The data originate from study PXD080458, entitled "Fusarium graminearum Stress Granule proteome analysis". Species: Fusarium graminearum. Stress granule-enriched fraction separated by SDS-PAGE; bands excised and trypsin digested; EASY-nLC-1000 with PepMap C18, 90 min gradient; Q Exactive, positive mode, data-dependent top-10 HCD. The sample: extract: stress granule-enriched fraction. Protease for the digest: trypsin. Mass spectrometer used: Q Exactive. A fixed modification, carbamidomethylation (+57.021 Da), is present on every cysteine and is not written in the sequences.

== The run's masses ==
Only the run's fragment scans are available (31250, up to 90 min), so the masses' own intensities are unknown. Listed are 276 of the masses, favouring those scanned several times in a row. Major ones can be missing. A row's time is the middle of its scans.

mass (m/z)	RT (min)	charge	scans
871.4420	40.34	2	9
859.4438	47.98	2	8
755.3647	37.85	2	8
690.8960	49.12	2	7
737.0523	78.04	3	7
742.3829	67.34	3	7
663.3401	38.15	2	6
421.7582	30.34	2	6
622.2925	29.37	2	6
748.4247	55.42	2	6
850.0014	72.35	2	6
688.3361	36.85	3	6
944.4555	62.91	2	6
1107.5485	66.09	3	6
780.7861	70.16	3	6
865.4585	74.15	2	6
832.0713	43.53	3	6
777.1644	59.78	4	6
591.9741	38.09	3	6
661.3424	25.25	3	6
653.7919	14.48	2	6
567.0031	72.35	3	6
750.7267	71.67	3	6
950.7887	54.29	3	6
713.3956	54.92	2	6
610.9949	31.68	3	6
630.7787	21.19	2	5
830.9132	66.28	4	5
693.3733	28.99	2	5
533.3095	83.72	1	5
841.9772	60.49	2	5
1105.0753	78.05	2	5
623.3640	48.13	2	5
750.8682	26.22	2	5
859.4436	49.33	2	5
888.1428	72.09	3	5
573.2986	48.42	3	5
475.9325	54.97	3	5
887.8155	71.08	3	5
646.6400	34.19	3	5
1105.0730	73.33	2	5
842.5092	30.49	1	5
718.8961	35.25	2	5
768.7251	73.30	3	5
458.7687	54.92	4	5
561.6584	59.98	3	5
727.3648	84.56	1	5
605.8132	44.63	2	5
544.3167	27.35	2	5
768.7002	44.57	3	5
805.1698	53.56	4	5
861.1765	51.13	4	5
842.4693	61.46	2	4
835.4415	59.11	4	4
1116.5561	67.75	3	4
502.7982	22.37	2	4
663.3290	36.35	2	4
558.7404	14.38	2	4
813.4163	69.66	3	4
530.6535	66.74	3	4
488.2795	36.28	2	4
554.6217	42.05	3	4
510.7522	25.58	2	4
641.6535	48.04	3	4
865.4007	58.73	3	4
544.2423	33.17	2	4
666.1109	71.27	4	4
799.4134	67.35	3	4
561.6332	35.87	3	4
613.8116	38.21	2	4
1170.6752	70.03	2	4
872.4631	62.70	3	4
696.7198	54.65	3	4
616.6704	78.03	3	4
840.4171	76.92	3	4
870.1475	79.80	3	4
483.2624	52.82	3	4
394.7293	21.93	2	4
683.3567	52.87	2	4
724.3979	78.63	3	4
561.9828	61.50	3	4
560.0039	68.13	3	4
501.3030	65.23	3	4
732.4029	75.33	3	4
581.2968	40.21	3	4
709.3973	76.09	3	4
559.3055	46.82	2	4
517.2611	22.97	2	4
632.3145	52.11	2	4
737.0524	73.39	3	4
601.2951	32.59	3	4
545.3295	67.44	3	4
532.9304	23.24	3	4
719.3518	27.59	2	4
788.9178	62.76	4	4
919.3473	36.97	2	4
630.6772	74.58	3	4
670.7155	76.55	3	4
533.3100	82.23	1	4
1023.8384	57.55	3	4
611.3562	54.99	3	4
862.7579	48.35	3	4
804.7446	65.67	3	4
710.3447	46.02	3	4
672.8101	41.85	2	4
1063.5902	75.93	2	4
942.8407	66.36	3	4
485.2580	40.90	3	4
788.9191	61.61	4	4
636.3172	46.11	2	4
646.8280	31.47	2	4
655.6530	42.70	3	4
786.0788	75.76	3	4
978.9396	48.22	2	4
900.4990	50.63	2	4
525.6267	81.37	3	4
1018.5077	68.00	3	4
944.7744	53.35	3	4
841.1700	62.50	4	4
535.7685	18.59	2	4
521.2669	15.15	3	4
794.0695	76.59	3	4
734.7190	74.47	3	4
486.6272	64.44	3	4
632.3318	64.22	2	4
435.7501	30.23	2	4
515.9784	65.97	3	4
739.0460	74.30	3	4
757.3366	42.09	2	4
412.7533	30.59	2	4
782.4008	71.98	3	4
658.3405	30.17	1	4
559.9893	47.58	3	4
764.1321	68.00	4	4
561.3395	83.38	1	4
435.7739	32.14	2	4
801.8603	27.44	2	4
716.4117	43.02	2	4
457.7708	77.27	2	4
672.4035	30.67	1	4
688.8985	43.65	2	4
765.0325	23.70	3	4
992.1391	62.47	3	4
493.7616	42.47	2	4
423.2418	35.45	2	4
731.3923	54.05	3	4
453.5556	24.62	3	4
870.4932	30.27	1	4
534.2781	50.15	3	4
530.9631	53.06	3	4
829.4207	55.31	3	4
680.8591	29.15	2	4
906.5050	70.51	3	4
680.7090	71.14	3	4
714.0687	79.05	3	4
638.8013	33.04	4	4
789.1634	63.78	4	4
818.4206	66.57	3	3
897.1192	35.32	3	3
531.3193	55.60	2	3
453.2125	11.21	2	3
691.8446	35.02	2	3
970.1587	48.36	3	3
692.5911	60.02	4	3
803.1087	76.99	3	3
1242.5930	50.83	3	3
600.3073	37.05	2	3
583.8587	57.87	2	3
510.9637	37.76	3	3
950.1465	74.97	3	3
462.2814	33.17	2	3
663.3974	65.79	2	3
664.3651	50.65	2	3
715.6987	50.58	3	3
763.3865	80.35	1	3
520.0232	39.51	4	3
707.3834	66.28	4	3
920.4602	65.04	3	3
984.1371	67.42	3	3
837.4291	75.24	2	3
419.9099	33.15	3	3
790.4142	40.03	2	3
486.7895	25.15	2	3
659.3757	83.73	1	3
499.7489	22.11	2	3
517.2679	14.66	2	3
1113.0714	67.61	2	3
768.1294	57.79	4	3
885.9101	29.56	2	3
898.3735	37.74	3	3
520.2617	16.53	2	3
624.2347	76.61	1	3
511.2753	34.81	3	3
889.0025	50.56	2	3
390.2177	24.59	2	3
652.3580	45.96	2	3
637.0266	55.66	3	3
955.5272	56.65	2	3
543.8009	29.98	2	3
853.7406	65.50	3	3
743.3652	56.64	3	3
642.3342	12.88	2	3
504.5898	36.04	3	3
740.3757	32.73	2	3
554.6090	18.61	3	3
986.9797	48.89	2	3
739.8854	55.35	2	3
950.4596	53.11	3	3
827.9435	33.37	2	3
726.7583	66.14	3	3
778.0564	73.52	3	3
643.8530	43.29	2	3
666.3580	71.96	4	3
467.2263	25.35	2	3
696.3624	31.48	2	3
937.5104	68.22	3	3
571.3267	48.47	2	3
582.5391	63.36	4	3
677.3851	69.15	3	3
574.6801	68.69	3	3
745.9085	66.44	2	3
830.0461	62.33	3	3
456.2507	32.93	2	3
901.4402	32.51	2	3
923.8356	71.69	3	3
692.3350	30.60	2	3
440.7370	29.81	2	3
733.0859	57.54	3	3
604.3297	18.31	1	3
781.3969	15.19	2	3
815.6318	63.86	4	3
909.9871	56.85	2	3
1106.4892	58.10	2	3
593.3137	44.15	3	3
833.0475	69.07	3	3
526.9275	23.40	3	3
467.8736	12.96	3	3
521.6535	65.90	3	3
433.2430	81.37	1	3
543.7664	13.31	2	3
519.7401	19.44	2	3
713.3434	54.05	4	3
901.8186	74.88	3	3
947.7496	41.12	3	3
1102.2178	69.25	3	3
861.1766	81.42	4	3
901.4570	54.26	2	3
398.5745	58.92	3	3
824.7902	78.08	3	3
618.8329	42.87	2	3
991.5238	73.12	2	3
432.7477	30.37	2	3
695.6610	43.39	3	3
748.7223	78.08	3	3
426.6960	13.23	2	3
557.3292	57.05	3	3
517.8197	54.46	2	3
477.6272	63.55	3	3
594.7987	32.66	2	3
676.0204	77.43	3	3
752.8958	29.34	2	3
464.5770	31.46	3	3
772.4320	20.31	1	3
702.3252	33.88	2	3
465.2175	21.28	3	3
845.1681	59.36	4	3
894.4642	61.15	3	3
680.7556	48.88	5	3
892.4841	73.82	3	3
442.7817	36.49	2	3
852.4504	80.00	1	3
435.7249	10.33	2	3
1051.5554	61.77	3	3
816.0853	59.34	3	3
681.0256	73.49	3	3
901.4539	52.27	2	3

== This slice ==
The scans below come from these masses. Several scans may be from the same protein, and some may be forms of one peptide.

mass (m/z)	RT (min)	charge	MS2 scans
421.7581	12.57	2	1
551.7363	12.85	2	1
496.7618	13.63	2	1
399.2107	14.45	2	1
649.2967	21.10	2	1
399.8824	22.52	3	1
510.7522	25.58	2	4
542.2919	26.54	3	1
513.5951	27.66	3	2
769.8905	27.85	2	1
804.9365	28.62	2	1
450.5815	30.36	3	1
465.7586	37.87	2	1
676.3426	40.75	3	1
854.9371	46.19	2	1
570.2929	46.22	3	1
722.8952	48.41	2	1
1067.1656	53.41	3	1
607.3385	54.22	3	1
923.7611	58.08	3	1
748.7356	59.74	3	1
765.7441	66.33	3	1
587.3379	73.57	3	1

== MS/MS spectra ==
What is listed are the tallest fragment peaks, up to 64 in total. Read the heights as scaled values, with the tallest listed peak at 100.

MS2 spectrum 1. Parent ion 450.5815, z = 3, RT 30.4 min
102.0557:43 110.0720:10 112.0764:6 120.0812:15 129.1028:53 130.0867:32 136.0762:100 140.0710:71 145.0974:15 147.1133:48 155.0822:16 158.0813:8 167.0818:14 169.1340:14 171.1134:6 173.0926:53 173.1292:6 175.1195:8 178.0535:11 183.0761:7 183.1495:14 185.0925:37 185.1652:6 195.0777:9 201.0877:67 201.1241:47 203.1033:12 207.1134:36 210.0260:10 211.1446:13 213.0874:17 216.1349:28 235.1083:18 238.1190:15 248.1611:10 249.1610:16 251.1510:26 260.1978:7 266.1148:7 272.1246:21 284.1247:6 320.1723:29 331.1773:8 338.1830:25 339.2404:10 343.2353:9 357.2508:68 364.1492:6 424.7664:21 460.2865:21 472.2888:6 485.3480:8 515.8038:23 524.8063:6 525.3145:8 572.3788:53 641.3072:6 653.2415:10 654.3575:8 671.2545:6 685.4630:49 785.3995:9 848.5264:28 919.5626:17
Proposed peptide: ETAEAYLSKPIK (confident)
Protein: Iron-sulfur cluster biogenesis chaperone, mitochondrial (FUG_LOCUS356128, A0A2H3G1T1, Gibberella zeae)
Annotation: 147.11 (y1) | 260.20 (y2) | 357.25 (y3) | 485.35 (y4) | 572.38 (y5) | 685.46 (y6) | 343.24 (y6^2) | 848.53 (y7) | 424.77 (y7^2) | 919.56 (y8) | 460.29 (y8^2) | 524.81 (y9^2) | 129.10 (y1-H2O) | 130.09 (y1-NH3) | 339.24 (y3-H2O) | 515.80 (y9-H2O^2) | 213.09 (b2-H2O) | 284.12 (b3-H2O) | 102.06 (a1) | 203.10 (a2) | 145.10 (int TA-CO) | 155.08 (int TA-H2O) | 173.09 (int TA) | 173.13 (int LS-CO) | 183.08 (int AE-H2O) | 183.15 (int PI-CO) | 201.09 (int AE) | 201.12 (int LS) | 207.11 (int AY-CO) | 211.14 (int PI) | 216.13 (int SK) | 235.11 (int AY) | 272.12 (int AEA) | 364.15 (int EAY) | 136.08 (Y immonium)

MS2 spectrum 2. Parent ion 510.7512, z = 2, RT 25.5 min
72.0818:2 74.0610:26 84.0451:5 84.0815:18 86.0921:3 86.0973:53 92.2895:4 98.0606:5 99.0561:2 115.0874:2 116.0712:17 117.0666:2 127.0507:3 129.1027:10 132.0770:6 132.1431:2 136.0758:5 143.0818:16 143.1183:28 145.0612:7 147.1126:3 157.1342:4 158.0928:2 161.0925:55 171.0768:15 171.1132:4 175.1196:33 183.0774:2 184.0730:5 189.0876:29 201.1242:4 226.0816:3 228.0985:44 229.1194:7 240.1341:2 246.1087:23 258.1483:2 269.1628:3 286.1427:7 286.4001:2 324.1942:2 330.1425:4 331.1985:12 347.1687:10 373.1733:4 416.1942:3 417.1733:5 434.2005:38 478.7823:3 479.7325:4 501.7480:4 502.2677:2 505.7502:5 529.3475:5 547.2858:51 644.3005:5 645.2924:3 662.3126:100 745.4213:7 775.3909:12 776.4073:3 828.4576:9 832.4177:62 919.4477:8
Proposed peptide: TSGIDLSGDR (confident)
Protein: Iron-sulfur cluster biogenesis chaperone, mitochondrial (FUG_LOCUS356128, A0A2H3G1T1, Gibberella zeae)
Annotation: 175.12 (y1) | 347.17 (y3) | 434.20 (y4) | 547.29 (y5) | 662.31 (y6) | 775.39 (y7) | 832.42 (y8) | 919.45 (y9) | 189.09 (b2) | 246.11 (b3) | 158.09 (y1-NH3) | 330.14 (y3-NH3) | 416.19 (y4-H2O) | 417.17 (y4-NH3) | 644.30 (y6-H2O) | 645.29 (y6-NH3) | 171.08 (b2-H2O) | 228.10 (b3-H2O) | 74.06 (a1) | 161.09 (a2) | 501.75 (p-H2O^2) | 117.07 (int SG-CO) | 127.05 (int SG-H2O) | 143.12 (int GI-CO) | 145.06 (int SG) | 171.11 (int GI) | 201.12 (int LS) | 229.12 (int ID) | 286.14 (int GID) | 373.17 (int SGID) | 86.10 (L/I immonium)

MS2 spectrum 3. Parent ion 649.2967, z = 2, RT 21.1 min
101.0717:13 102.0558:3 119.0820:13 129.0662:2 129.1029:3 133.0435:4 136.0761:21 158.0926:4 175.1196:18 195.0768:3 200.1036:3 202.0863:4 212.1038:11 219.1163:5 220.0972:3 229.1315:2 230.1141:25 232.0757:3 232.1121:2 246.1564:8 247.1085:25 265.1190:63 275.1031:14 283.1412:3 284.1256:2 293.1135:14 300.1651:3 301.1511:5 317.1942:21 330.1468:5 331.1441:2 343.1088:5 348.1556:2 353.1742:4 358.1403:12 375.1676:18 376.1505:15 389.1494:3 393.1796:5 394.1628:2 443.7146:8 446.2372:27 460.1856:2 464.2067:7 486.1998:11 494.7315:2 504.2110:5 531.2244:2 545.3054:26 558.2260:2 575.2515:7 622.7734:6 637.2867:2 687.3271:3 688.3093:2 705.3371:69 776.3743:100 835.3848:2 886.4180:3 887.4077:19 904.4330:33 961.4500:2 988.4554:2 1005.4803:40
Proposed peptide: EYTQACVEAAR (confident)
Protein: Orotidine 5'-phosphate decarboxylase (FUG_LOCUS89422, A0A4E9DNQ8, Gibberella zeae)
Annotation: 175.12 (y1) | 246.16 (y2) | 317.19 (y3) | 446.24 (y4) | 545.31 (y5) | 705.34 (y6) | 353.17 (y6^2) | 776.37 (y7) | 904.43 (y8) | 1005.48 (y9) | 293.11 (b2) | 394.16 (b3) | 158.09 (y1-NH3) | 229.13 (y2-NH3) | 300.17 (y3-NH3) | 687.33 (y6-H2O) | 688.31 (y6-NH3) | 886.42 (y8-H2O) | 887.41 (y8-NH3) | 443.71 (y8-H2O^2) | 988.46 (y9-NH3) | 494.73 (y9-NH3^2) | 275.10 (b2-H2O) | 376.15 (b3-H2O) | 504.21 (b4-H2O) | 575.25 (b5-H2O) | 102.06 (a1) | 265.12 (a2) | 200.10 (int QA) | 212.10 (int TQ-H2O) | 230.11 (int TQ) | 232.08 (int AC) | 283.14 (int TQA-H2O) | 301.15 (int TQA) | 331.14 (int ACV) | 375.17 (int YTQ-H2O) | 389.15 (int CVE) | 393.18 (int YTQ) | 460.19 (int ACVE) | 101.07 (Q immonium) | 133.04 (C(cam) immonium) | 136.08 (Y immonium)

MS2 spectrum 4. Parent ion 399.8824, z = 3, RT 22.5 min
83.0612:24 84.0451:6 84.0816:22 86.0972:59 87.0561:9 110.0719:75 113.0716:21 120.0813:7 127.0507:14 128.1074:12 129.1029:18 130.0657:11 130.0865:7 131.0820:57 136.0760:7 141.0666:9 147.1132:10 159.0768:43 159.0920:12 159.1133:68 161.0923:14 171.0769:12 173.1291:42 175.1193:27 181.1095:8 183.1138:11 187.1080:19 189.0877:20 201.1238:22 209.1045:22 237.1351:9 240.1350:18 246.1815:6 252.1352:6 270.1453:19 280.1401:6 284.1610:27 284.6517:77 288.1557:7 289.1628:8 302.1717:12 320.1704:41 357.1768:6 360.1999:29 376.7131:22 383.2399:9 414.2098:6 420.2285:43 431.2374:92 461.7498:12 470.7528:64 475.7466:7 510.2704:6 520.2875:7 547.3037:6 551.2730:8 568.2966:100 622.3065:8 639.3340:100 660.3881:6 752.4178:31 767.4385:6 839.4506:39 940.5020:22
Proposed peptide: ASVTSLAHAANR (confident)
Protein: Orotidine 5'-phosphate decarboxylase (FUG_LOCUS89422, A0A4E9DNQ8, Gibberella zeae)
Annotation: 175.12 (y1) | 289.16 (y2) | 360.20 (y3) | 431.24 (y4) | 568.30 (y5) | 284.65 (y5^2) | 639.33 (y6) | 320.17 (y6^2) | 752.42 (y7) | 376.71 (y7^2) | 839.45 (y8) | 420.23 (y8^2) | 940.50 (y9) | 470.75 (y9^2) | 520.29 (y10^2) | 159.08 (b2) | 414.21 (y4-NH3) | 551.27 (y5-NH3) | 622.31 (y6-NH3) | 461.75 (y9-H2O^2) | 141.07 (b2-H2O) | 240.14 (b3-H2O) | 131.08 (a2) | 159.11 (int SV-CO) | 161.09 (int TS-CO) | 171.08 (int TS-H2O) | 173.13 (int VT-CO) | 181.11 (int AH-CO) | 183.11 (int VT-H2O) | 187.11 (int SV) | 189.09 (int TS) | 201.12 (int VT) | 209.10 (int AH) | 270.15 (int SVT-H2O) | 280.14 (int AHA) | 284.16 (int TSL-H2O) | 288.16 (int SVT) | 302.17 (int TSL) | 86.10 (L/I immonium) | 87.06 (N immonium) | 110.07 (H immonium)

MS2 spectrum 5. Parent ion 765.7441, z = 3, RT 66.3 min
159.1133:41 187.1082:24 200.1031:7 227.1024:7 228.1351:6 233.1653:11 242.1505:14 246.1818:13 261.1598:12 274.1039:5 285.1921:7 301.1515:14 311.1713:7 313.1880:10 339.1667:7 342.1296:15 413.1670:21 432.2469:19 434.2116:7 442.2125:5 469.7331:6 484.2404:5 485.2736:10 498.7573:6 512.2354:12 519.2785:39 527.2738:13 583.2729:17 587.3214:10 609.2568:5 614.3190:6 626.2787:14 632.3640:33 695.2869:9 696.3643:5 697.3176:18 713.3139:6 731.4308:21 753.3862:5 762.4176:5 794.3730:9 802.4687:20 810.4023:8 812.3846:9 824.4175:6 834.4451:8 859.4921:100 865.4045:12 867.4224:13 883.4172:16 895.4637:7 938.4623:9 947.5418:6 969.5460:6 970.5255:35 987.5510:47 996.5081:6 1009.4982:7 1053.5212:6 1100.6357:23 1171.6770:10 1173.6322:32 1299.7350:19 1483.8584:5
Proposed peptide: SVNPDEAVAIGAAIQGAVLSGEVK (confident)
Protein: Iron-sulfur cluster biogenesis chaperone, mitochondrial (FUG_LOCUS356128, A0A2H3G1T1, Gibberella zeae)
Annotation: 246.18 (y2) | 432.25 (y4) | 519.28 (y5) | 632.36 (y6) | 731.43 (y7) | 802.47 (y8) | 859.49 (y9) | 987.55 (y10) | 1100.64 (y11) | 1171.68 (y12) | 1299.74 (y14) | 1483.86 (y16) | 187.11 (b2) | 301.15 (b3) | 713.31 (b7) | 812.38 (b8) | 883.42 (b9) | 996.51 (b10) | 1053.52 (b11) | 969.55 (y10-H2O) | 970.53 (y10-NH3) | 485.27 (y10-H2O^2) | 794.37 (b8-H2O) | 865.40 (b9-H2O) | 159.11 (a2) | 200.10 (int GAA) | 228.14 (int GAV) | 242.15 (int IQ) | 274.10 (int SGE) | 311.17 (int VNP) | 313.19 (int AIQ) | 342.13 (int PDE) | 413.17 (int PDEA) | 512.24 (int PDEAV) | 583.27 (int PDEAVA)

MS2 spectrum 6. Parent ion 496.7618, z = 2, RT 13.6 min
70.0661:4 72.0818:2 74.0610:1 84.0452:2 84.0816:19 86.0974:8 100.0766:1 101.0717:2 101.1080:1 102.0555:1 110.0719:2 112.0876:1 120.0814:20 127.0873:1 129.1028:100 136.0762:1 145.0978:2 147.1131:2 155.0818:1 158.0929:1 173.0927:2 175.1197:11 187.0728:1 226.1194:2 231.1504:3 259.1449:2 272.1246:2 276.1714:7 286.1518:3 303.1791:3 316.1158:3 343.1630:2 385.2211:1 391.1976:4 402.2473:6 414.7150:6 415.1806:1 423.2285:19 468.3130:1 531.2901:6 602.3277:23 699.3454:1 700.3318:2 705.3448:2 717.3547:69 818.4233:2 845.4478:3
Proposed peptide: FKDAEVQR (confident)
Protein: Iron-sulfur cluster biogenesis chaperone, mitochondrial (FUG_LOCUS356128, A0A2H3G1T1, Gibberella zeae)
Annotation: 175.12 (y1) | 303.18 (y2) | 402.25 (y3) | 531.29 (y4) | 602.33 (y5) | 717.35 (y6) | 845.45 (y7) | 423.23 (y7^2) | 276.17 (b2) | 391.20 (b3) | 158.09 (y1-NH3) | 286.15 (y2-NH3) | 385.22 (y3-NH3) | 699.35 (y6-H2O) | 700.33 (y6-NH3) | 414.72 (y7-NH3^2) | 259.14 (b2-NH3) | 187.07 (int DA) | 316.12 (int DAE) | 415.18 (int DAEV) | 72.08 (V immonium) | 84.05 (E-H2O immonium) | 84.08 (K-NH3 immonium) | 101.07 (Q immonium) | 101.11 (K immonium) | 102.06 (E immonium) | 112.09 (R-NH3 immonium) | 120.08 (F immonium)

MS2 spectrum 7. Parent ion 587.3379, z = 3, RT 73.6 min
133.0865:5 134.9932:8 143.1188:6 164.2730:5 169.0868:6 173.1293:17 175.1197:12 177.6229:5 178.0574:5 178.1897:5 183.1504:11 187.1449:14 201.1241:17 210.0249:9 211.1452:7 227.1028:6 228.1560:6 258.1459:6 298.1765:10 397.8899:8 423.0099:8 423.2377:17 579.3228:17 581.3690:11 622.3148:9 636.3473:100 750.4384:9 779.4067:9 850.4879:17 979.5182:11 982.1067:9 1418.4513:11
Proposed peptide: VTPLSLGIETLGGVFTR (confident)
Protein: Iron-sulfur cluster biogenesis chaperone, mitochondrial (FUG_LOCUS356128, A0A2H3G1T1, Gibberella zeae)
Annotation: 175.12 (y1) | 423.24 (y3) | 579.32 (y5) | 636.35 (y6) | 850.49 (y8) | 979.52 (y9) | 201.12 (b2) | 298.18 (b3) | 173.13 (a2) | 183.15 (int PL-CO) | 211.15 (int PL) | 258.15 (int SLG) | 581.37 (int PLSLGI)

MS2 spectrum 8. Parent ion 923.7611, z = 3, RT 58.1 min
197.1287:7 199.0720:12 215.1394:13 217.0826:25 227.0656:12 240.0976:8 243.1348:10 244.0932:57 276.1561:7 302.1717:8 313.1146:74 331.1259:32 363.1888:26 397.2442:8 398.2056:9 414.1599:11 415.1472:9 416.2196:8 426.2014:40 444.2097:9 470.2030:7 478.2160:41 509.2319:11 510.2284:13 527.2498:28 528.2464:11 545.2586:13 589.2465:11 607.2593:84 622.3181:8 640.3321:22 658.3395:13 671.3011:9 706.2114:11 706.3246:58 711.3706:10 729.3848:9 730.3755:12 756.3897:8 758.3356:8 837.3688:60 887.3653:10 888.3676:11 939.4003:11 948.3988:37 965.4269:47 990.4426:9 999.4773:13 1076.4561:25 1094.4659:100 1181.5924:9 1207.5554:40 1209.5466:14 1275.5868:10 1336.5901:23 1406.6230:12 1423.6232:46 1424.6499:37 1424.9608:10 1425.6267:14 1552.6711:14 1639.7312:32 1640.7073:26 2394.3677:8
Proposed peptide: DQSITIASGSGLSESEIEQMVEDSEK (confident)
Protein: Iron-sulfur cluster biogenesis chaperone, mitochondrial (FUG_LOCUS356128, A0A2H3G1T1, Gibberella zeae)
Annotation: 276.16 (y2) | 363.19 (y3) | 478.22 (y4) | 607.26 (y5) | 706.32 (y6) | 837.37 (y7) | 965.43 (y8) | 1094.47 (y9) | 1207.56 (y10) | 1336.59 (y11) | 1423.62 (y12) | 1552.67 (y13) | 244.09 (b2) | 331.13 (b3) | 444.21 (b4) | 545.26 (b5) | 658.34 (b6) | 729.38 (b7) | 589.25 (y5-H2O) | 948.40 (y8-NH3) | 1076.46 (y9-H2O) | 227.07 (b2-NH3) | 313.11 (b3-H2O) | 426.20 (b4-H2O) | 527.25 (b5-H2O) | 640.33 (b6-H2O) | 711.37 (b7-H2O) | 999.48 (b11-H2O) | 197.13 (int IT-H2O) | 199.07 (int SE-H2O) | 215.14 (int IT) | 217.08 (int SE) | 243.13 (int EI) | 302.17 (int SIT)

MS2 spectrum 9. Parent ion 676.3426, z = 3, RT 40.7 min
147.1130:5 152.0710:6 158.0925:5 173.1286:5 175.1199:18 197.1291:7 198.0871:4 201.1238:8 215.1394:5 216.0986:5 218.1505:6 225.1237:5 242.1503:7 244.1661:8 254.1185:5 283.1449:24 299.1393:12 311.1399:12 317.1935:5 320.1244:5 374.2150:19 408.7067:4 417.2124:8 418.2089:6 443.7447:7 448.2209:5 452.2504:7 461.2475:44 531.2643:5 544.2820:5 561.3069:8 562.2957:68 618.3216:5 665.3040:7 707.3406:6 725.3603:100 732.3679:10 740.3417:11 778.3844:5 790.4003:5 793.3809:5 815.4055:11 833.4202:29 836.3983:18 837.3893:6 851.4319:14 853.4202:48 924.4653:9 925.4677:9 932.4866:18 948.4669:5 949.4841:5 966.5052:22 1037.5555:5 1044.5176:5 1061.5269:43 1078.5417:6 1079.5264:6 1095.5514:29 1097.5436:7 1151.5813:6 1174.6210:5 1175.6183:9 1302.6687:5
Proposed peptide: KFGDIGNTVELQYTSGAAR (confident)
Protein: Orotidine 5'-phosphate decarboxylase (FUG_LOCUS89422, A0A4E9DNQ8, Gibberella zeae)
Annotation: 175.12 (y1) | 317.19 (y3) | 374.22 (y4) | 461.25 (y5) | 562.30 (y6) | 725.36 (y7) | 853.42 (y8) | 966.51 (y9) | 1095.55 (y10) | 790.40 (y15^2) | 448.22 (b4) | 561.31 (b5) | 618.32 (b6) | 732.37 (b7) | 833.42 (b8) | 417.21 (b8^2) | 932.49 (b9) | 1061.53 (b10) | 531.26 (b10^2) | 1174.62 (b11) | 1302.67 (b12) | 158.09 (y1-NH3) | 707.34 (y7-H2O) | 836.40 (y8-NH3) | 418.21 (y8-H2O^2) | 949.48 (y9-NH3) | 216.10 (b4-NH3^2) | 544.28 (b5-NH3) | 815.41 (b8-H2O) | 1044.52 (b10-NH3) | 173.13 (int TV-CO) | 201.12 (int TV) | 242.15 (int LQ) | 320.12 (int FGD)

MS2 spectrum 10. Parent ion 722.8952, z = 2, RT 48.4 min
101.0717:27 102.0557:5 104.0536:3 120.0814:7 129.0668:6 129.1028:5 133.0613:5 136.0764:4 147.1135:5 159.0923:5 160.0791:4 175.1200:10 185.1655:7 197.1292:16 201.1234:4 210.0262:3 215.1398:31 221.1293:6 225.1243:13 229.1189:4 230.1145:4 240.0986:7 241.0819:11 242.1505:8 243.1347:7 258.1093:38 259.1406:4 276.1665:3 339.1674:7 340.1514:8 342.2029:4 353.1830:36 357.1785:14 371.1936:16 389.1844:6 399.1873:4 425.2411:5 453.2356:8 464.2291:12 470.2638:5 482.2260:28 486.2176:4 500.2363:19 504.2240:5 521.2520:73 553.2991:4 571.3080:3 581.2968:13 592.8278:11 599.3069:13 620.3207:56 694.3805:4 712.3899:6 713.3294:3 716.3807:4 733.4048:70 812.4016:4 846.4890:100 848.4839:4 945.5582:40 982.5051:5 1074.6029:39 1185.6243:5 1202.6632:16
Proposed peptide: EIQEVILVGGMTR (confident)
Protein: Iron-sulfur cluster biogenesis chaperone, mitochondrial (FUG_LOCUS356128, A0A2H3G1T1, Gibberella zeae)
Annotation: 175.12 (y1) | 276.17 (y2) | 464.23 (y4) | 521.25 (y5) | 620.32 (y6) | 733.40 (y7) | 846.49 (y8) | 945.56 (y9) | 1074.60 (y10) | 1202.66 (y11) | 243.13 (b2) | 371.19 (b3) | 500.24 (b4) | 599.31 (b5) | 712.39 (b6) | 259.14 (y2-NH3) | 504.22 (y5-NH3) | 716.38 (y7-NH3) | 1185.62 (y11-NH3) | 592.83 (y11-H2O^2) | 225.12 (b2-H2O) | 353.18 (b3-H2O) | 482.23 (b4-H2O) | 581.30 (b5-H2O) | 694.38 (b6-H2O) | 102.06 (a1) | 215.14 (a2) | 571.31 (a5) | 201.12 (int EV-CO) | 229.12 (int EV) | 230.11 (int QE-CO) | 240.10 (int QE-H2O) | 242.15 (int IQ) | 258.11 (int QE) | 339.17 (int QEV-H2O) | 342.20 (int EVI) | 357.18 (int QEV) | 470.26 (int IQEV) | 101.07 (Q immonium) | 104.05 (M immonium)

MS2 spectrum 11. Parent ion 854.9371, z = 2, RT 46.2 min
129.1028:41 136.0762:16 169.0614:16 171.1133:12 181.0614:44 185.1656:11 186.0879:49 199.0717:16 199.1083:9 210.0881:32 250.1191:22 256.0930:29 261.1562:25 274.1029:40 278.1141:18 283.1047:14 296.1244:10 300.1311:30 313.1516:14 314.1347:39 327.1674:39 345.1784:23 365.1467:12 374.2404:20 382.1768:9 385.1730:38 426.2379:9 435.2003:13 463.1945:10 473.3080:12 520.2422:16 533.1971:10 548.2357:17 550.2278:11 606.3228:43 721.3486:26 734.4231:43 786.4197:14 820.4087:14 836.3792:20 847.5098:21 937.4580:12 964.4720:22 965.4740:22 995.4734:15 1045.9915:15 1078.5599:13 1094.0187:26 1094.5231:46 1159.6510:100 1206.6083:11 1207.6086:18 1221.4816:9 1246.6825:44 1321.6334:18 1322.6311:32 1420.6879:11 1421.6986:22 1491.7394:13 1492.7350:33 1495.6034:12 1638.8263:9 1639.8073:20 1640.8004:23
Proposed peptide: GQNYSPSQIGGFVLNK (confident)
Protein: Iron-sulfur cluster biogenesis chaperone, mitochondrial (FUG_LOCUS356128, A0A2H3G1T1, Gibberella zeae)
Annotation: 261.16 (y2) | 374.24 (y3) | 473.31 (y4) | 734.42 (y7) | 847.51 (y8) | 1159.65 (y11) | 1246.68 (y12) | 186.09 (b2) | 300.13 (b3) | 463.19 (b4) | 550.23 (b5) | 129.10 (y1-H2O) | 169.06 (b2-NH3) | 283.10 (b3-NH3) | 533.20 (b5-NH3) | 435.20 (a4) | 313.15 (int PSQ) | 365.15 (int NYS) | 426.24 (int PSQI) | 136.08 (Y immonium)
Apparently also in the isolation window: ESGVPTDAYFAVDEIKDDGTTTAR (3+), giving 274.10 (b3) | 606.32 (y6) | 721.35 (y7) | 836.38 (y8) | 964.47 (y9) | 1321.63 (y12) | 1420.69 (y13) | 1491.74 (y14)

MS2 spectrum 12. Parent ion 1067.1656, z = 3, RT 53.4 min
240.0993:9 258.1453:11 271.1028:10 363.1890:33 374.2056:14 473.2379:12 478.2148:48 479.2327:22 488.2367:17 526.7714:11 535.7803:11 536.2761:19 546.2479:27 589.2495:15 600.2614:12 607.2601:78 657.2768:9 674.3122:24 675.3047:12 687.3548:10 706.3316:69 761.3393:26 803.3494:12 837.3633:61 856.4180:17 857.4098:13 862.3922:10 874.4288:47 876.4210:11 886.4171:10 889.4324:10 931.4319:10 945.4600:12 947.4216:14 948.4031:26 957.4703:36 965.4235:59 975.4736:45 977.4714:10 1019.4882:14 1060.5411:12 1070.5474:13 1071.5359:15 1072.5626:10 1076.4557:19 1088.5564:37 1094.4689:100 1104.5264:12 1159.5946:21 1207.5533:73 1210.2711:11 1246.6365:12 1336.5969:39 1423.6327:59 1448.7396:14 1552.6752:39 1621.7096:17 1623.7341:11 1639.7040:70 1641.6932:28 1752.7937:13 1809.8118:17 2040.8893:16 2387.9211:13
Relative to scan 8, this peptide measures about 430.21 Da heavier. Recurring here: that scan's y6, y7, y8, y9, y10, y11, y12 and y13. Shifted by that mass: scan 8's b2 to 674.31 (b6 here), b3 to 761.34 (b7 here), b4 to 874.43 (b8 here), b5 to 975.47 (b9 here), b6 to 1088.56 (b10 here).
Proposed peptide: STNKDQSITIASGSGLSESEIEQMVEDSEK (confident)
Protein: Iron-sulfur cluster biogenesis chaperone, mitochondrial (FUG_LOCUS356128, A0A2H3G1T1, Gibberella zeae)
Annotation: 363.19 (y3) | 478.21 (y4) | 607.26 (y5) | 706.33 (y6) | 837.36 (y7) | 965.42 (y8) | 1094.47 (y9) | 1207.55 (y10) | 1336.60 (y11) | 1423.63 (y12) | 1552.68 (y13) | 1639.70 (y14) | 1752.79 (y15) | 1809.81 (y16) | 2040.89 (y19) | 546.25 (b5) | 674.31 (b6) | 761.34 (b7) | 874.43 (b8) | 975.47 (b9) | 488.24 (b9^2) | 1088.56 (b10) | 1159.59 (b11) | 1246.64 (b12) | 258.15 (y2-H2O) | 589.25 (y5-H2O) | 947.42 (y8-H2O) | 948.40 (y8-NH3) | 1076.46 (y9-H2O) | 1621.71 (y14-H2O) | 657.28 (b6-NH3) | 856.42 (b8-H2O) | 857.41 (b8-NH3) | 957.47 (b9-H2O) | 479.23 (b9-H2O^2) | 1070.55 (b10-H2O) | 1071.54 (b10-NH3) | 535.78 (b10-H2O^2) | 536.28 (b10-NH3^2)

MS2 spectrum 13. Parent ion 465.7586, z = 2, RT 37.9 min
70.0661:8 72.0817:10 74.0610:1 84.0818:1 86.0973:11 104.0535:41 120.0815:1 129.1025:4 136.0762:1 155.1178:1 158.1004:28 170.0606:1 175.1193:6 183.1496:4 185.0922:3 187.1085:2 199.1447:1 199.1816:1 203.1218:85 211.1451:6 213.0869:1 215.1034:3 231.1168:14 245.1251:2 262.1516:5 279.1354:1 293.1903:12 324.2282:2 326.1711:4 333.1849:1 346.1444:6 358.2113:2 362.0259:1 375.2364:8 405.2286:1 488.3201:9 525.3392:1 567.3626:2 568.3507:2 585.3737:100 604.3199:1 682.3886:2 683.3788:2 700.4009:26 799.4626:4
Proposed peptide: MVDPLISR (confident)
Protein: Iron-sulfur cluster biogenesis chaperone, mitochondrial (FUG_LOCUS356128, A0A2H3G1T1, Gibberella zeae)
Annotation: 175.12 (y1) | 262.15 (y2) | 375.24 (y3) | 488.32 (y4) | 585.37 (y5) | 293.19 (y5^2) | 700.40 (y6) | 799.46 (y7) | 231.12 (b2) | 346.14 (b3) | 245.13 (y2-NH3) | 358.21 (y3-NH3) | 567.36 (y5-H2O) | 568.35 (y5-NH3) | 682.39 (y6-H2O) | 683.38 (y6-NH3) | 203.12 (a2) | 183.15 (int PL-CO) | 185.09 (int DP-CO) | 187.11 (int VD-CO) | 211.15 (int PL) | 213.09 (int DP) | 215.10 (int VD) | 324.23 (int PLI) | 326.17 (int DPL) | 70.07 (P immonium) | 72.08 (V immonium) | 86.10 (L/I immonium) | 104.05 (M immonium)

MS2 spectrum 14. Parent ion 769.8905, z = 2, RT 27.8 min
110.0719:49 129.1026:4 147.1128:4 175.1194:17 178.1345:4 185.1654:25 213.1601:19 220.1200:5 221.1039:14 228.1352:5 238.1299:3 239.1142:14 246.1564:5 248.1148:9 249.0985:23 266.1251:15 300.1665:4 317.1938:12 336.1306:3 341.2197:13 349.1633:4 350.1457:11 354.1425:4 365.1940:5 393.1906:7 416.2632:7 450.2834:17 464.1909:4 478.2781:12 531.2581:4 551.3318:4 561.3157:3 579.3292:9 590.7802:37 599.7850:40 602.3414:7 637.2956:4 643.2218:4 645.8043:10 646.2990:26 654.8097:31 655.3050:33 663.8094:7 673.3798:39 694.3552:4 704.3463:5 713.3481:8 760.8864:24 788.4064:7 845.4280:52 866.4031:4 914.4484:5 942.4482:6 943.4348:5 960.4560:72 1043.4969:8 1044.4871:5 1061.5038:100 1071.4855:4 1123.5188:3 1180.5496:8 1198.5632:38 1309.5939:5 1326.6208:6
Proposed peptide: IVQHTN(deam)GDAWVAAR (confident)
Protein: Iron-sulfur cluster biogenesis chaperone, mitochondrial (FUG_LOCUS356128, A0A2H3G1T1, Gibberella zeae)
Annotation: 175.12 (y1) | 246.16 (y2) | 317.19 (y3) | 416.26 (y4) | 602.34 (y5) | 673.38 (y6) | 788.41 (y7) | 845.43 (y8) | 960.46 (y9) | 1061.50 (y10) | 531.26 (y10^2) | 1198.56 (y11) | 599.79 (y11^2) | 1326.62 (y12) | 663.81 (y12^2) | 713.35 (y13^2) | 213.16 (b2) | 341.22 (b3) | 478.28 (b4) | 579.33 (b5) | 694.36 (b6) | 866.40 (b8) | 1123.52 (b10) | 300.17 (y3-NH3) | 942.45 (y9-H2O) | 943.43 (y9-NH3) | 1043.50 (y10-H2O) | 1180.55 (y11-H2O) | 590.78 (y11-H2O^2) | 1309.59 (y12-NH3) | 654.81 (y12-H2O^2) | 655.31 (y12-NH3^2) | 704.35 (y13-H2O^2) | 561.32 (b5-H2O) | 185.17 (a2) | 450.28 (a4) | 551.33 (a5) | 760.89 (p-H2O^2) | 221.10 (int HT-H2O) | 228.14 (int VQ) | 238.13 (int QH-CO) | 239.11 (int HT) | 266.13 (int QH) | 336.13 (int HTN(deam)-H2O) | 354.14 (int HTN(deam)) | 365.19 (int VQH) | 110.07 (H immonium)

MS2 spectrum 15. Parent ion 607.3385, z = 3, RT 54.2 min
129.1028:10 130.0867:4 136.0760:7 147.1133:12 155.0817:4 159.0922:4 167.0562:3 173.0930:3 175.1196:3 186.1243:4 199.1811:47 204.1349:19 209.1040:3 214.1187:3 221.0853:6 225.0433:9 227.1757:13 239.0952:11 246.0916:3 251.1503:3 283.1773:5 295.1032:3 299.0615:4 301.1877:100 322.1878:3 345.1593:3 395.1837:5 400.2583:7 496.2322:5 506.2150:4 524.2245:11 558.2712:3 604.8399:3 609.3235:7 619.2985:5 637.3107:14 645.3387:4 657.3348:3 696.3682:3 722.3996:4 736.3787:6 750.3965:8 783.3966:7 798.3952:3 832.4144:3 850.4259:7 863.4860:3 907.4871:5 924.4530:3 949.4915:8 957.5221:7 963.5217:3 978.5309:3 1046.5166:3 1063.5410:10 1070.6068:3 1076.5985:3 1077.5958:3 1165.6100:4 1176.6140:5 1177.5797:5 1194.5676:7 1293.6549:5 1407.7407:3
Proposed peptide: IIEWAHIVNVNMVPGK (probable)
Protein: Orotidine 5'-phosphate decarboxylase (FUG_LOCUS89422, A0A4E9DNQ8, Gibberella zeae)
Annotation: 147.11 (y1) | 204.13 (y2) | 301.19 (y3) | 400.26 (y4) | 645.34 (y6) | 957.52 (y9) | 1070.61 (y10) | 227.18 (b2) | 750.40 (b6) | 863.49 (b7) | 1076.60 (b9) | 129.10 (y1-H2O) | 130.09 (y1-NH3) | 186.12 (y2-H2O) | 283.18 (y3-H2O) | 199.18 (a2) | 722.40 (a6) | 155.08 (int PG) | 209.10 (int AH) | 214.12 (int VN) | 246.09 (int NM) | 251.15 (int HI) | 322.19 (int AHI) | 345.16 (int VNM) | 395.18 (int WAH) | 524.22 (int EWAH) | 159.09 (W immonium) | 1077.60 (b9 isotope)

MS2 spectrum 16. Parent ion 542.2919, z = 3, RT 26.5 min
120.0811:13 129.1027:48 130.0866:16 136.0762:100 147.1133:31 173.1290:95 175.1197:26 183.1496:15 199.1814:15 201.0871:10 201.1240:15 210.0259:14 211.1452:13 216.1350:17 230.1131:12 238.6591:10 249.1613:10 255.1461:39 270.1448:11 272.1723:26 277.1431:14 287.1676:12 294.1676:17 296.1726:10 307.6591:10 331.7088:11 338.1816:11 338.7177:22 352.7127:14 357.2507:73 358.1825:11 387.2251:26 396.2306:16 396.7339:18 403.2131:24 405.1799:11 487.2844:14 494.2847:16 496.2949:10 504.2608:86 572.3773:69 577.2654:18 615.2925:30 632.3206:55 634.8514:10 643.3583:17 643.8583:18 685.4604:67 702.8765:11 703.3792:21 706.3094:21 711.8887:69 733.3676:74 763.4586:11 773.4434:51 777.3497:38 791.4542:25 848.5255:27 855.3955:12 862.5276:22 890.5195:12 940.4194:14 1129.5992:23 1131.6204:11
Against scan 1, the neutral mass is about 275.13 Da heavier. Recurring here: scan 1's y1, y3, y5, y6 and y7.
Proposed peptide: M(ox)KETAEAYLSKPIK (confident)
Protein: Iron-sulfur cluster biogenesis chaperone, mitochondrial (FUG_LOCUS356128, A0A2H3G1T1, Gibberella zeae)
Annotation: 147.11 (y1) | 357.25 (y3) | 572.38 (y5) | 685.46 (y6) | 848.53 (y7) | 405.18 (b3) | 577.27 (b5) | 706.31 (b6) | 777.35 (b7) | 129.10 (y1-H2O) | 130.09 (y1-NH3) | 136.08 (Y immonium)

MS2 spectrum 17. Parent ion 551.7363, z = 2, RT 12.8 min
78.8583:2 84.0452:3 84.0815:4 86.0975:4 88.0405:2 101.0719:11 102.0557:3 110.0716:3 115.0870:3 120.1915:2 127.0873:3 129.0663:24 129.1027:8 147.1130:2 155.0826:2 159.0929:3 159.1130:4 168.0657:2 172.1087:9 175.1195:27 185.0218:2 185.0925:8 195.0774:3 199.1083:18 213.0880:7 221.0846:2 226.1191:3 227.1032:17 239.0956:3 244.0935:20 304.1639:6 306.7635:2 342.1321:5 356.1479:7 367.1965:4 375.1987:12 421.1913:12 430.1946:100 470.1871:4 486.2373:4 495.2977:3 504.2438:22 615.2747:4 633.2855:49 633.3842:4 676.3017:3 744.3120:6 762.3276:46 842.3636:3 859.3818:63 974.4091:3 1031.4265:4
Proposed peptide: AGDPEEEAER (confident)
Protein: Orotidine 5'-phosphate decarboxylase (FUG_LOCUS89422, A0A4E9DNQ8, Gibberella zeae)
Annotation: 175.12 (y1) | 304.16 (y2) | 375.20 (y3) | 504.24 (y4) | 633.29 (y5) | 762.33 (y6) | 859.38 (y7) | 430.19 (y7^2) | 974.41 (y8) | 1031.43 (y9) | 129.07 (b2) | 244.09 (b3) | 470.19 (b5) | 486.24 (y4-H2O) | 615.27 (y5-H2O) | 744.31 (y6-H2O) | 421.19 (y7-H2O^2) | 101.07 (a2) | 185.09 (int DP-CO) | 199.11 (int PE-CO) | 213.09 (int DP) | 227.10 (int PE) | 342.13 (int DPE) | 356.15 (int PEE) | 84.05 (E-H2O immonium) | 88.04 (D immonium) | 102.06 (E immonium)

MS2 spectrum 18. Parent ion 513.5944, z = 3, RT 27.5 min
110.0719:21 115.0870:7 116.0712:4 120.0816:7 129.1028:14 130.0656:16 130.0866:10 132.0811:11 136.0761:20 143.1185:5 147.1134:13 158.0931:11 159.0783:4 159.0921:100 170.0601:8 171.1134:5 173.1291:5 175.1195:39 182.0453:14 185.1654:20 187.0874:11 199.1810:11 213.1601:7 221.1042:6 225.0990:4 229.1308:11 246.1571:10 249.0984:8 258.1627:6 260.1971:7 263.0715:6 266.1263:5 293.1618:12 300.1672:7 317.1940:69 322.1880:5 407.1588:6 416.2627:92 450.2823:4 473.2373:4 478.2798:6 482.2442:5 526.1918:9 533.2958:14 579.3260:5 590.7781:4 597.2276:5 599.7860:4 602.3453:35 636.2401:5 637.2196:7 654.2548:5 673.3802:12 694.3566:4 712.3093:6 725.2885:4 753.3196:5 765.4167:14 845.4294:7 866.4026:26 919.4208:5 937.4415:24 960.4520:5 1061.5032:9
The same neutral mass as scan 14, in a different charge state and at about the same time. The peaks in common include that scan's y3, y4, y5, y6, y8, y9, y10 and y11^2.
Proposed peptide: IVQHTN(deam)GDAWVAAR (confident)
Protein: Iron-sulfur cluster biogenesis chaperone, mitochondrial (FUG_LOCUS356128, A0A2H3G1T1, Gibberella zeae)
Annotation: 175.12 (y1) | 246.16 (y2) | 317.19 (y3) | 416.26 (y4) | 602.35 (y5) | 673.38 (y6) | 845.43 (y8) | 960.45 (y9) | 1061.50 (y10) | 599.79 (y11^2) | 213.16 (b2) | 478.28 (b4) | 579.33 (b5) | 694.36 (b6) | 866.40 (b8) | 937.44 (b9) | 158.09 (y1-NH3) | 229.13 (y2-NH3) | 300.17 (y3-NH3) | 293.16 (y5-NH3^2) | 590.78 (y11-H2O^2) | 185.17 (a2) | 450.28 (a4) | 143.12 (int VA-CO) | 171.11 (int VA) | 266.13 (int QH) | 110.07 (H immonium) | 159.09 (W immonium)

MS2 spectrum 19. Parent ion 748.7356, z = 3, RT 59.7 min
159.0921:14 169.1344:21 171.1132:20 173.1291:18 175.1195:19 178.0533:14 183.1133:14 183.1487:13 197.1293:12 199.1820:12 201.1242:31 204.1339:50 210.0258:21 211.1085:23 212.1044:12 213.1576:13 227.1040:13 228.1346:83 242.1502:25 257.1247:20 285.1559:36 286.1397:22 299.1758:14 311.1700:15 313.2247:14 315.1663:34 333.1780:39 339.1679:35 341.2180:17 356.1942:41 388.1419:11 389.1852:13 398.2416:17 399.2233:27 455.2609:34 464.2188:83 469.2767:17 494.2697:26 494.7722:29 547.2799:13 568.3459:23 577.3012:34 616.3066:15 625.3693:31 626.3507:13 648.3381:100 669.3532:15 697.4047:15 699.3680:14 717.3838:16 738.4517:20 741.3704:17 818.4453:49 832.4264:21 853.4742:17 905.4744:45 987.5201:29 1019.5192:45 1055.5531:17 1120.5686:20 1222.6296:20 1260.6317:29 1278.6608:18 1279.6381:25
Proposed peptide: VQGAVIGIDLGTTNSAVAIMEGK (confident)
Protein: Iron-sulfur cluster biogenesis chaperone, mitochondrial (FUG_LOCUS356128, A0A2H3G1T1, Gibberella zeae)
Annotation: 204.13 (y2) | 333.18 (y3) | 464.22 (y4) | 577.30 (y5) | 648.34 (y6) | 818.45 (y8) | 905.47 (y9) | 1019.52 (y10) | 1120.57 (y11) | 228.13 (b2) | 285.16 (b3) | 356.19 (b4) | 455.26 (b5) | 568.35 (b6) | 625.37 (b7) | 738.45 (b8) | 853.47 (b9) | 315.17 (y3-H2O) | 1260.63 (y13-H2O) | 211.11 (b2-NH3) | 339.17 (b4-NH3) | 171.11 (int AV) | 242.15 (int AVA) | 257.12 (int QGA) | 286.14 (int GID) | 341.22 (int GAVI) | 399.22 (int IGID)

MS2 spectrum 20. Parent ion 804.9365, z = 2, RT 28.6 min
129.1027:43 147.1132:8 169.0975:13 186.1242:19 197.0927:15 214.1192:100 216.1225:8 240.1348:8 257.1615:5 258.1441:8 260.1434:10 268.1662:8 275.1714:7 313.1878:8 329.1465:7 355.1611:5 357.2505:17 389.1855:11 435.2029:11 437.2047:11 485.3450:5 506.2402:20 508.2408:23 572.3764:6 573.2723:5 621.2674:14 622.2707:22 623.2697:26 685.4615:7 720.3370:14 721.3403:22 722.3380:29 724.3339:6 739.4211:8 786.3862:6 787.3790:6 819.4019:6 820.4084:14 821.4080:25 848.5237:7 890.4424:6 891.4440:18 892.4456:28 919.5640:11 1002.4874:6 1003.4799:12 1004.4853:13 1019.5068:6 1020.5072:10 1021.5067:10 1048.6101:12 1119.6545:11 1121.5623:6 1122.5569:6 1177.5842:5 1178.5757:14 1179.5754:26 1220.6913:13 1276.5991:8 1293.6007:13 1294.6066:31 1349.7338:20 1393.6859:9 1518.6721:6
Compared with scan 16, the neutral mass is about 16.00 Da lighter. Shared peaks include scan 16's y1, y3, y5, y6 and y7. Shifted by that mass: scan 16's b3 to 389.19.
Proposed peptide: MKETAEAYLSKPIK (confident)
Protein: Iron-sulfur cluster biogenesis chaperone, mitochondrial (FUG_LOCUS356128, A0A2H3G1T1, Gibberella zeae)
Annotation: 147.11 (y1) | 357.25 (y3) | 485.35 (y4) | 572.38 (y5) | 685.46 (y6) | 848.52 (y7) | 919.56 (y8) | 1048.61 (y9) | 1220.69 (y11) | 1349.73 (y12) | 739.42 (y13^2) | 260.14 (b2) | 389.19 (b3) | 129.10 (y1-H2O)

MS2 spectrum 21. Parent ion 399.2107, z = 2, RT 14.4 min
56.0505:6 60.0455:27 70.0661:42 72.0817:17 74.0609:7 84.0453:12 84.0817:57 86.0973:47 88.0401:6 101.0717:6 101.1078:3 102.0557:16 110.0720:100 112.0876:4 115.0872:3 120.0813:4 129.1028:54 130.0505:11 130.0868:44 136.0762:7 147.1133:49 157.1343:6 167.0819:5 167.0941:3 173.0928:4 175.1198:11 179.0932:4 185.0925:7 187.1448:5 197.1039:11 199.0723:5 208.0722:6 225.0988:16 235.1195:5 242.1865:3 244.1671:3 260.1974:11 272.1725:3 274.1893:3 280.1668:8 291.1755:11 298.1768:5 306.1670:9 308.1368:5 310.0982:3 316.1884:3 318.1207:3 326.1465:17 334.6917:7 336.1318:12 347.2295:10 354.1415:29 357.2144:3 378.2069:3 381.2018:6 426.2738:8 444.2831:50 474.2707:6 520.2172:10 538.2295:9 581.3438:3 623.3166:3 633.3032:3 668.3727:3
Proposed peptide: (ac)-SSHPSLK (confident)
Protein: Orotidine 5'-phosphate decarboxylase (FUG_LOCUS89422, A0A4E9DNQ8, Gibberella zeae)
Annotation: 147.11 (y1) | 260.20 (y2) | 347.23 (y3) | 444.28 (y4) | 581.34 (y5) | 291.18 (y5^2) | 668.37 (y6) | 334.69 (y6^2) | 130.05 (b1) | 354.14 (b3) | 538.23 (b5) | 129.10 (y1-H2O) | 130.09 (y1-NH3) | 242.19 (y2-H2O) | 426.27 (y4-H2O) | 199.07 (b2-H2O) | 336.13 (b3-H2O) | 520.22 (b5-H2O) | 633.30 (b6-H2O) | 102.06 (a1) | 326.15 (a3) | 167.08 (int PS-H2O) | 185.09 (int PS) | 197.10 (int SH-CO) | 225.10 (int SH) | 235.12 (int HP) | 280.17 (int PSL-H2O) | 298.18 (int PSL) | 60.05 (S immonium) | 70.07 (P immonium) | 84.08 (K-NH3 immonium) | 86.10 (L/I immonium) | 101.11 (K immonium) | 110.07 (H immonium)

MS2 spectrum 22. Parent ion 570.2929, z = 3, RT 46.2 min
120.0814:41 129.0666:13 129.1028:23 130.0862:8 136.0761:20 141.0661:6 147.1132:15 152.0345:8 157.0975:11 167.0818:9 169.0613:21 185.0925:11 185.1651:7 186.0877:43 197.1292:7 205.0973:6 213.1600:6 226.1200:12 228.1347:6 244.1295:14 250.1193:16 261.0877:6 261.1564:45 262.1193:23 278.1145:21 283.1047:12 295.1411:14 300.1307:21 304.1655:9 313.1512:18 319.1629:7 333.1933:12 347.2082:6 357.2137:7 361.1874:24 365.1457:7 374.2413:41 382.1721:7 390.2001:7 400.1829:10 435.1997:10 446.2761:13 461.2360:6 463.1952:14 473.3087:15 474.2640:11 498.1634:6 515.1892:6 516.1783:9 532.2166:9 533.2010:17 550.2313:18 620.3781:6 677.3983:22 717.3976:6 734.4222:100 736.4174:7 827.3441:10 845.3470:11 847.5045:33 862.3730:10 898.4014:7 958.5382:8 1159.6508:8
The same neutral mass as scan 11, at another charge and at about the same time. The peaks in common include that scan's b4, b5, y2, y3, y4, y7, y8 and y11.
Proposed peptide: GQNYSPSQIGGFVLNK (confident)
Protein: Iron-sulfur cluster biogenesis chaperone, mitochondrial (FUG_LOCUS356128, A0A2H3G1T1, Gibberella zeae)
Annotation: 147.11 (y1) | 261.16 (y2) | 374.24 (y3) | 473.31 (y4) | 620.38 (y5) | 677.40 (y6) | 734.42 (y7) | 847.50 (y8) | 1159.65 (y11) | 186.09 (b2) | 300.13 (b3) | 463.20 (b4) | 550.23 (b5) | 862.37 (b8) | 129.10 (y1-H2O) | 130.09 (y1-NH3) | 244.13 (y2-NH3) | 357.21 (y3-NH3) | 717.40 (y7-NH3) | 958.54 (y9-NH3) | 169.06 (b2-NH3) | 283.10 (b3-NH3) | 532.22 (b5-H2O) | 533.20 (b5-NH3) | 845.35 (b8-NH3) | 435.20 (a4) | 157.10 (int SP-CO) | 167.08 (int SP-H2O) | 185.09 (int SP) | 185.17 (int VL-CO) | 205.10 (int GF) | 213.16 (int VL) | 228.13 (int LN) | 250.12 (int NY-CO) | 262.12 (int GGF) | 278.11 (int NY) | 295.14 (int PSQ-H2O) | 304.17 (int GFV) | 313.15 (int PSQ) | 361.19 (int GGFV) | 365.15 (int NYS) | 400.18 (int SPSQ) | 120.08 (F immonium) | 136.08 (Y immonium)

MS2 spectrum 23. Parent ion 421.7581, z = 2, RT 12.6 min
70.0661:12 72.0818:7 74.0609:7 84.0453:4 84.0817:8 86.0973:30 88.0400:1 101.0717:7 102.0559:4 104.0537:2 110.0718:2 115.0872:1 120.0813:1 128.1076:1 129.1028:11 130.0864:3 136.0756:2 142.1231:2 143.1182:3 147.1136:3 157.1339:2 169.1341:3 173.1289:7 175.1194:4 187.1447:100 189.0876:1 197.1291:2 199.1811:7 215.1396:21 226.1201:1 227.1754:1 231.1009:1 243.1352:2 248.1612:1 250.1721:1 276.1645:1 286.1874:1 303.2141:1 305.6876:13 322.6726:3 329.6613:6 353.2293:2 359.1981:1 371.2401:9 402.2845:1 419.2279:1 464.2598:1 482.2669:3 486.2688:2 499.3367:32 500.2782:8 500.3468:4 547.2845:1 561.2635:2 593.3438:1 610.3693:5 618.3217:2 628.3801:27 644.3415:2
Proposed peptide: TIEPVRK (confident)
Protein: Iron-sulfur cluster biogenesis chaperone, mitochondrial (FUG_LOCUS356128, A0A2H3G1T1, Gibberella zeae)
Annotation: 147.11 (y1) | 303.21 (y2) | 402.28 (y3) | 499.34 (y4) | 250.17 (y4^2) | 628.38 (y5) | 371.24 (y6^2) | 215.14 (b2) | 129.10 (y1-H2O) | 130.09 (y1-NH3) | 286.19 (y2-NH3) | 610.37 (y5-H2O) | 305.69 (y5-H2O^2) | 197.13 (b2-H2O) | 74.06 (a1) | 187.14 (a2) | 243.14 (int IE) | 353.23 (int PVR) | 70.07 (P immonium) | 72.08 (V immonium) | 84.05 (E-H2O immonium) | 84.08 (K-NH3 immonium) | 86.10 (L/I immonium) | 102.06 (E immonium)

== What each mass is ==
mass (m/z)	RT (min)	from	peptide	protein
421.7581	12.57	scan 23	TIEPVRK	Iron-sulfur cluster biogenesis chaperone, mitochondrial (A0A2H3G1T1)
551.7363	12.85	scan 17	AGDPEEEAER	Orotidine 5'-phosphate decarboxylase (A0A4E9DNQ8)
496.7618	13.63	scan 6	FKDAEVQR	Iron-sulfur cluster biogenesis chaperone, mitochondrial (A0A2H3G1T1)
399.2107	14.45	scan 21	(ac)-SSHPSLK	Orotidine 5'-phosphate decarboxylase (A0A4E9DNQ8)
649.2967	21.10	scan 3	EYTQACVEAAR	Orotidine 5'-phosphate decarboxylase (A0A4E9DNQ8)
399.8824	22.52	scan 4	ASVTSLAHAANR	Orotidine 5'-phosphate decarboxylase (A0A4E9DNQ8)
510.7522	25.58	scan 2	TSGIDLSGDR	Iron-sulfur cluster biogenesis chaperone, mitochondrial (A0A2H3G1T1)
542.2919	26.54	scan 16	M(ox)KETAEAYLSKPIK	Iron-sulfur cluster biogenesis chaperone, mitochondrial (A0A2H3G1T1)
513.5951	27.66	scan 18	IVQHTN(deam)GDAWVAAR	Iron-sulfur cluster biogenesis chaperone, mitochondrial (A0A2H3G1T1)
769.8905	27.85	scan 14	IVQHTN(deam)GDAWVAAR	Iron-sulfur cluster biogenesis chaperone, mitochondrial (A0A2H3G1T1)
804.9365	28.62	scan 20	MKETAEAYLSKPIK	Iron-sulfur cluster biogenesis chaperone, mitochondrial (A0A2H3G1T1)
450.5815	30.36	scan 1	ETAEAYLSKPIK	Iron-sulfur cluster biogenesis chaperone, mitochondrial (A0A2H3G1T1)
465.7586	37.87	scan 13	MVDPLISR	Iron-sulfur cluster biogenesis chaperone, mitochondrial (A0A2H3G1T1)
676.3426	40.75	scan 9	KFGDIGNTVELQYTSGAAR	Orotidine 5'-phosphate decarboxylase (A0A4E9DNQ8)
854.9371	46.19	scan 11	GQNYSPSQIGGFVLNK	Iron-sulfur cluster biogenesis chaperone, mitochondrial (A0A2H3G1T1)
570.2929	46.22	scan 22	GQNYSPSQIGGFVLNK	Iron-sulfur cluster biogenesis chaperone, mitochondrial (A0A2H3G1T1)
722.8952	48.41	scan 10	EIQEVILVGGMTR	Iron-sulfur cluster biogenesis chaperone, mitochondrial (A0A2H3G1T1)
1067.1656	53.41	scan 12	STNKDQSITIASGSGLSESEIEQMVEDSEK	Iron-sulfur cluster biogenesis chaperone, mitochondrial (A0A2H3G1T1)
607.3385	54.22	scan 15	IIEWAHIVNVNMVPGK	Orotidine 5'-phosphate decarboxylase (A0A4E9DNQ8)
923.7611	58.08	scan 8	DQSITIASGSGLSESEIEQMVEDSEK	Iron-sulfur cluster biogenesis chaperone, mitochondrial (A0A2H3G1T1)
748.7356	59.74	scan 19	VQGAVIGIDLGTTNSAVAIMEGK	Iron-sulfur cluster biogenesis chaperone, mitochondrial (A0A2H3G1T1)
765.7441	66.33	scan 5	SVNPDEAVAIGAAIQGAVLSGEVK	Iron-sulfur cluster biogenesis chaperone, mitochondrial (A0A2H3G1T1)
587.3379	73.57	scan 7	VTPLSLGIETLGGVFTR	Iron-sulfur cluster biogenesis chaperone, mitochondrial (A0A2H3G1T1)

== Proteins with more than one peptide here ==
- Scans 1, 2, 5, 6, 7, 8, 10, 11, 12, 13, 14, 16, 18, 19, 20, 22 and 23: 14 peptides of Iron-sulfur cluster biogenesis chaperone, mitochondrial (FUG_LOCUS356128, A0A2H3G1T1, Gibberella zeae). These scans cover residues 44-66, 121-128, 137-180, 286-295, 347-361, 372-384, 403-426, 433-449 and 531-560 of its 676 residues.
- Scans 3, 4, 9, 15, 17 and 21: 6 peptides of Orotidine 5'-phosphate decarboxylase (FUG_LOCUS89422, A0A4E9DNQ8, Gibberella zeae). These scans cover residues 2-8, 101-147, 256-266 and 342-351 of its 1105 residues.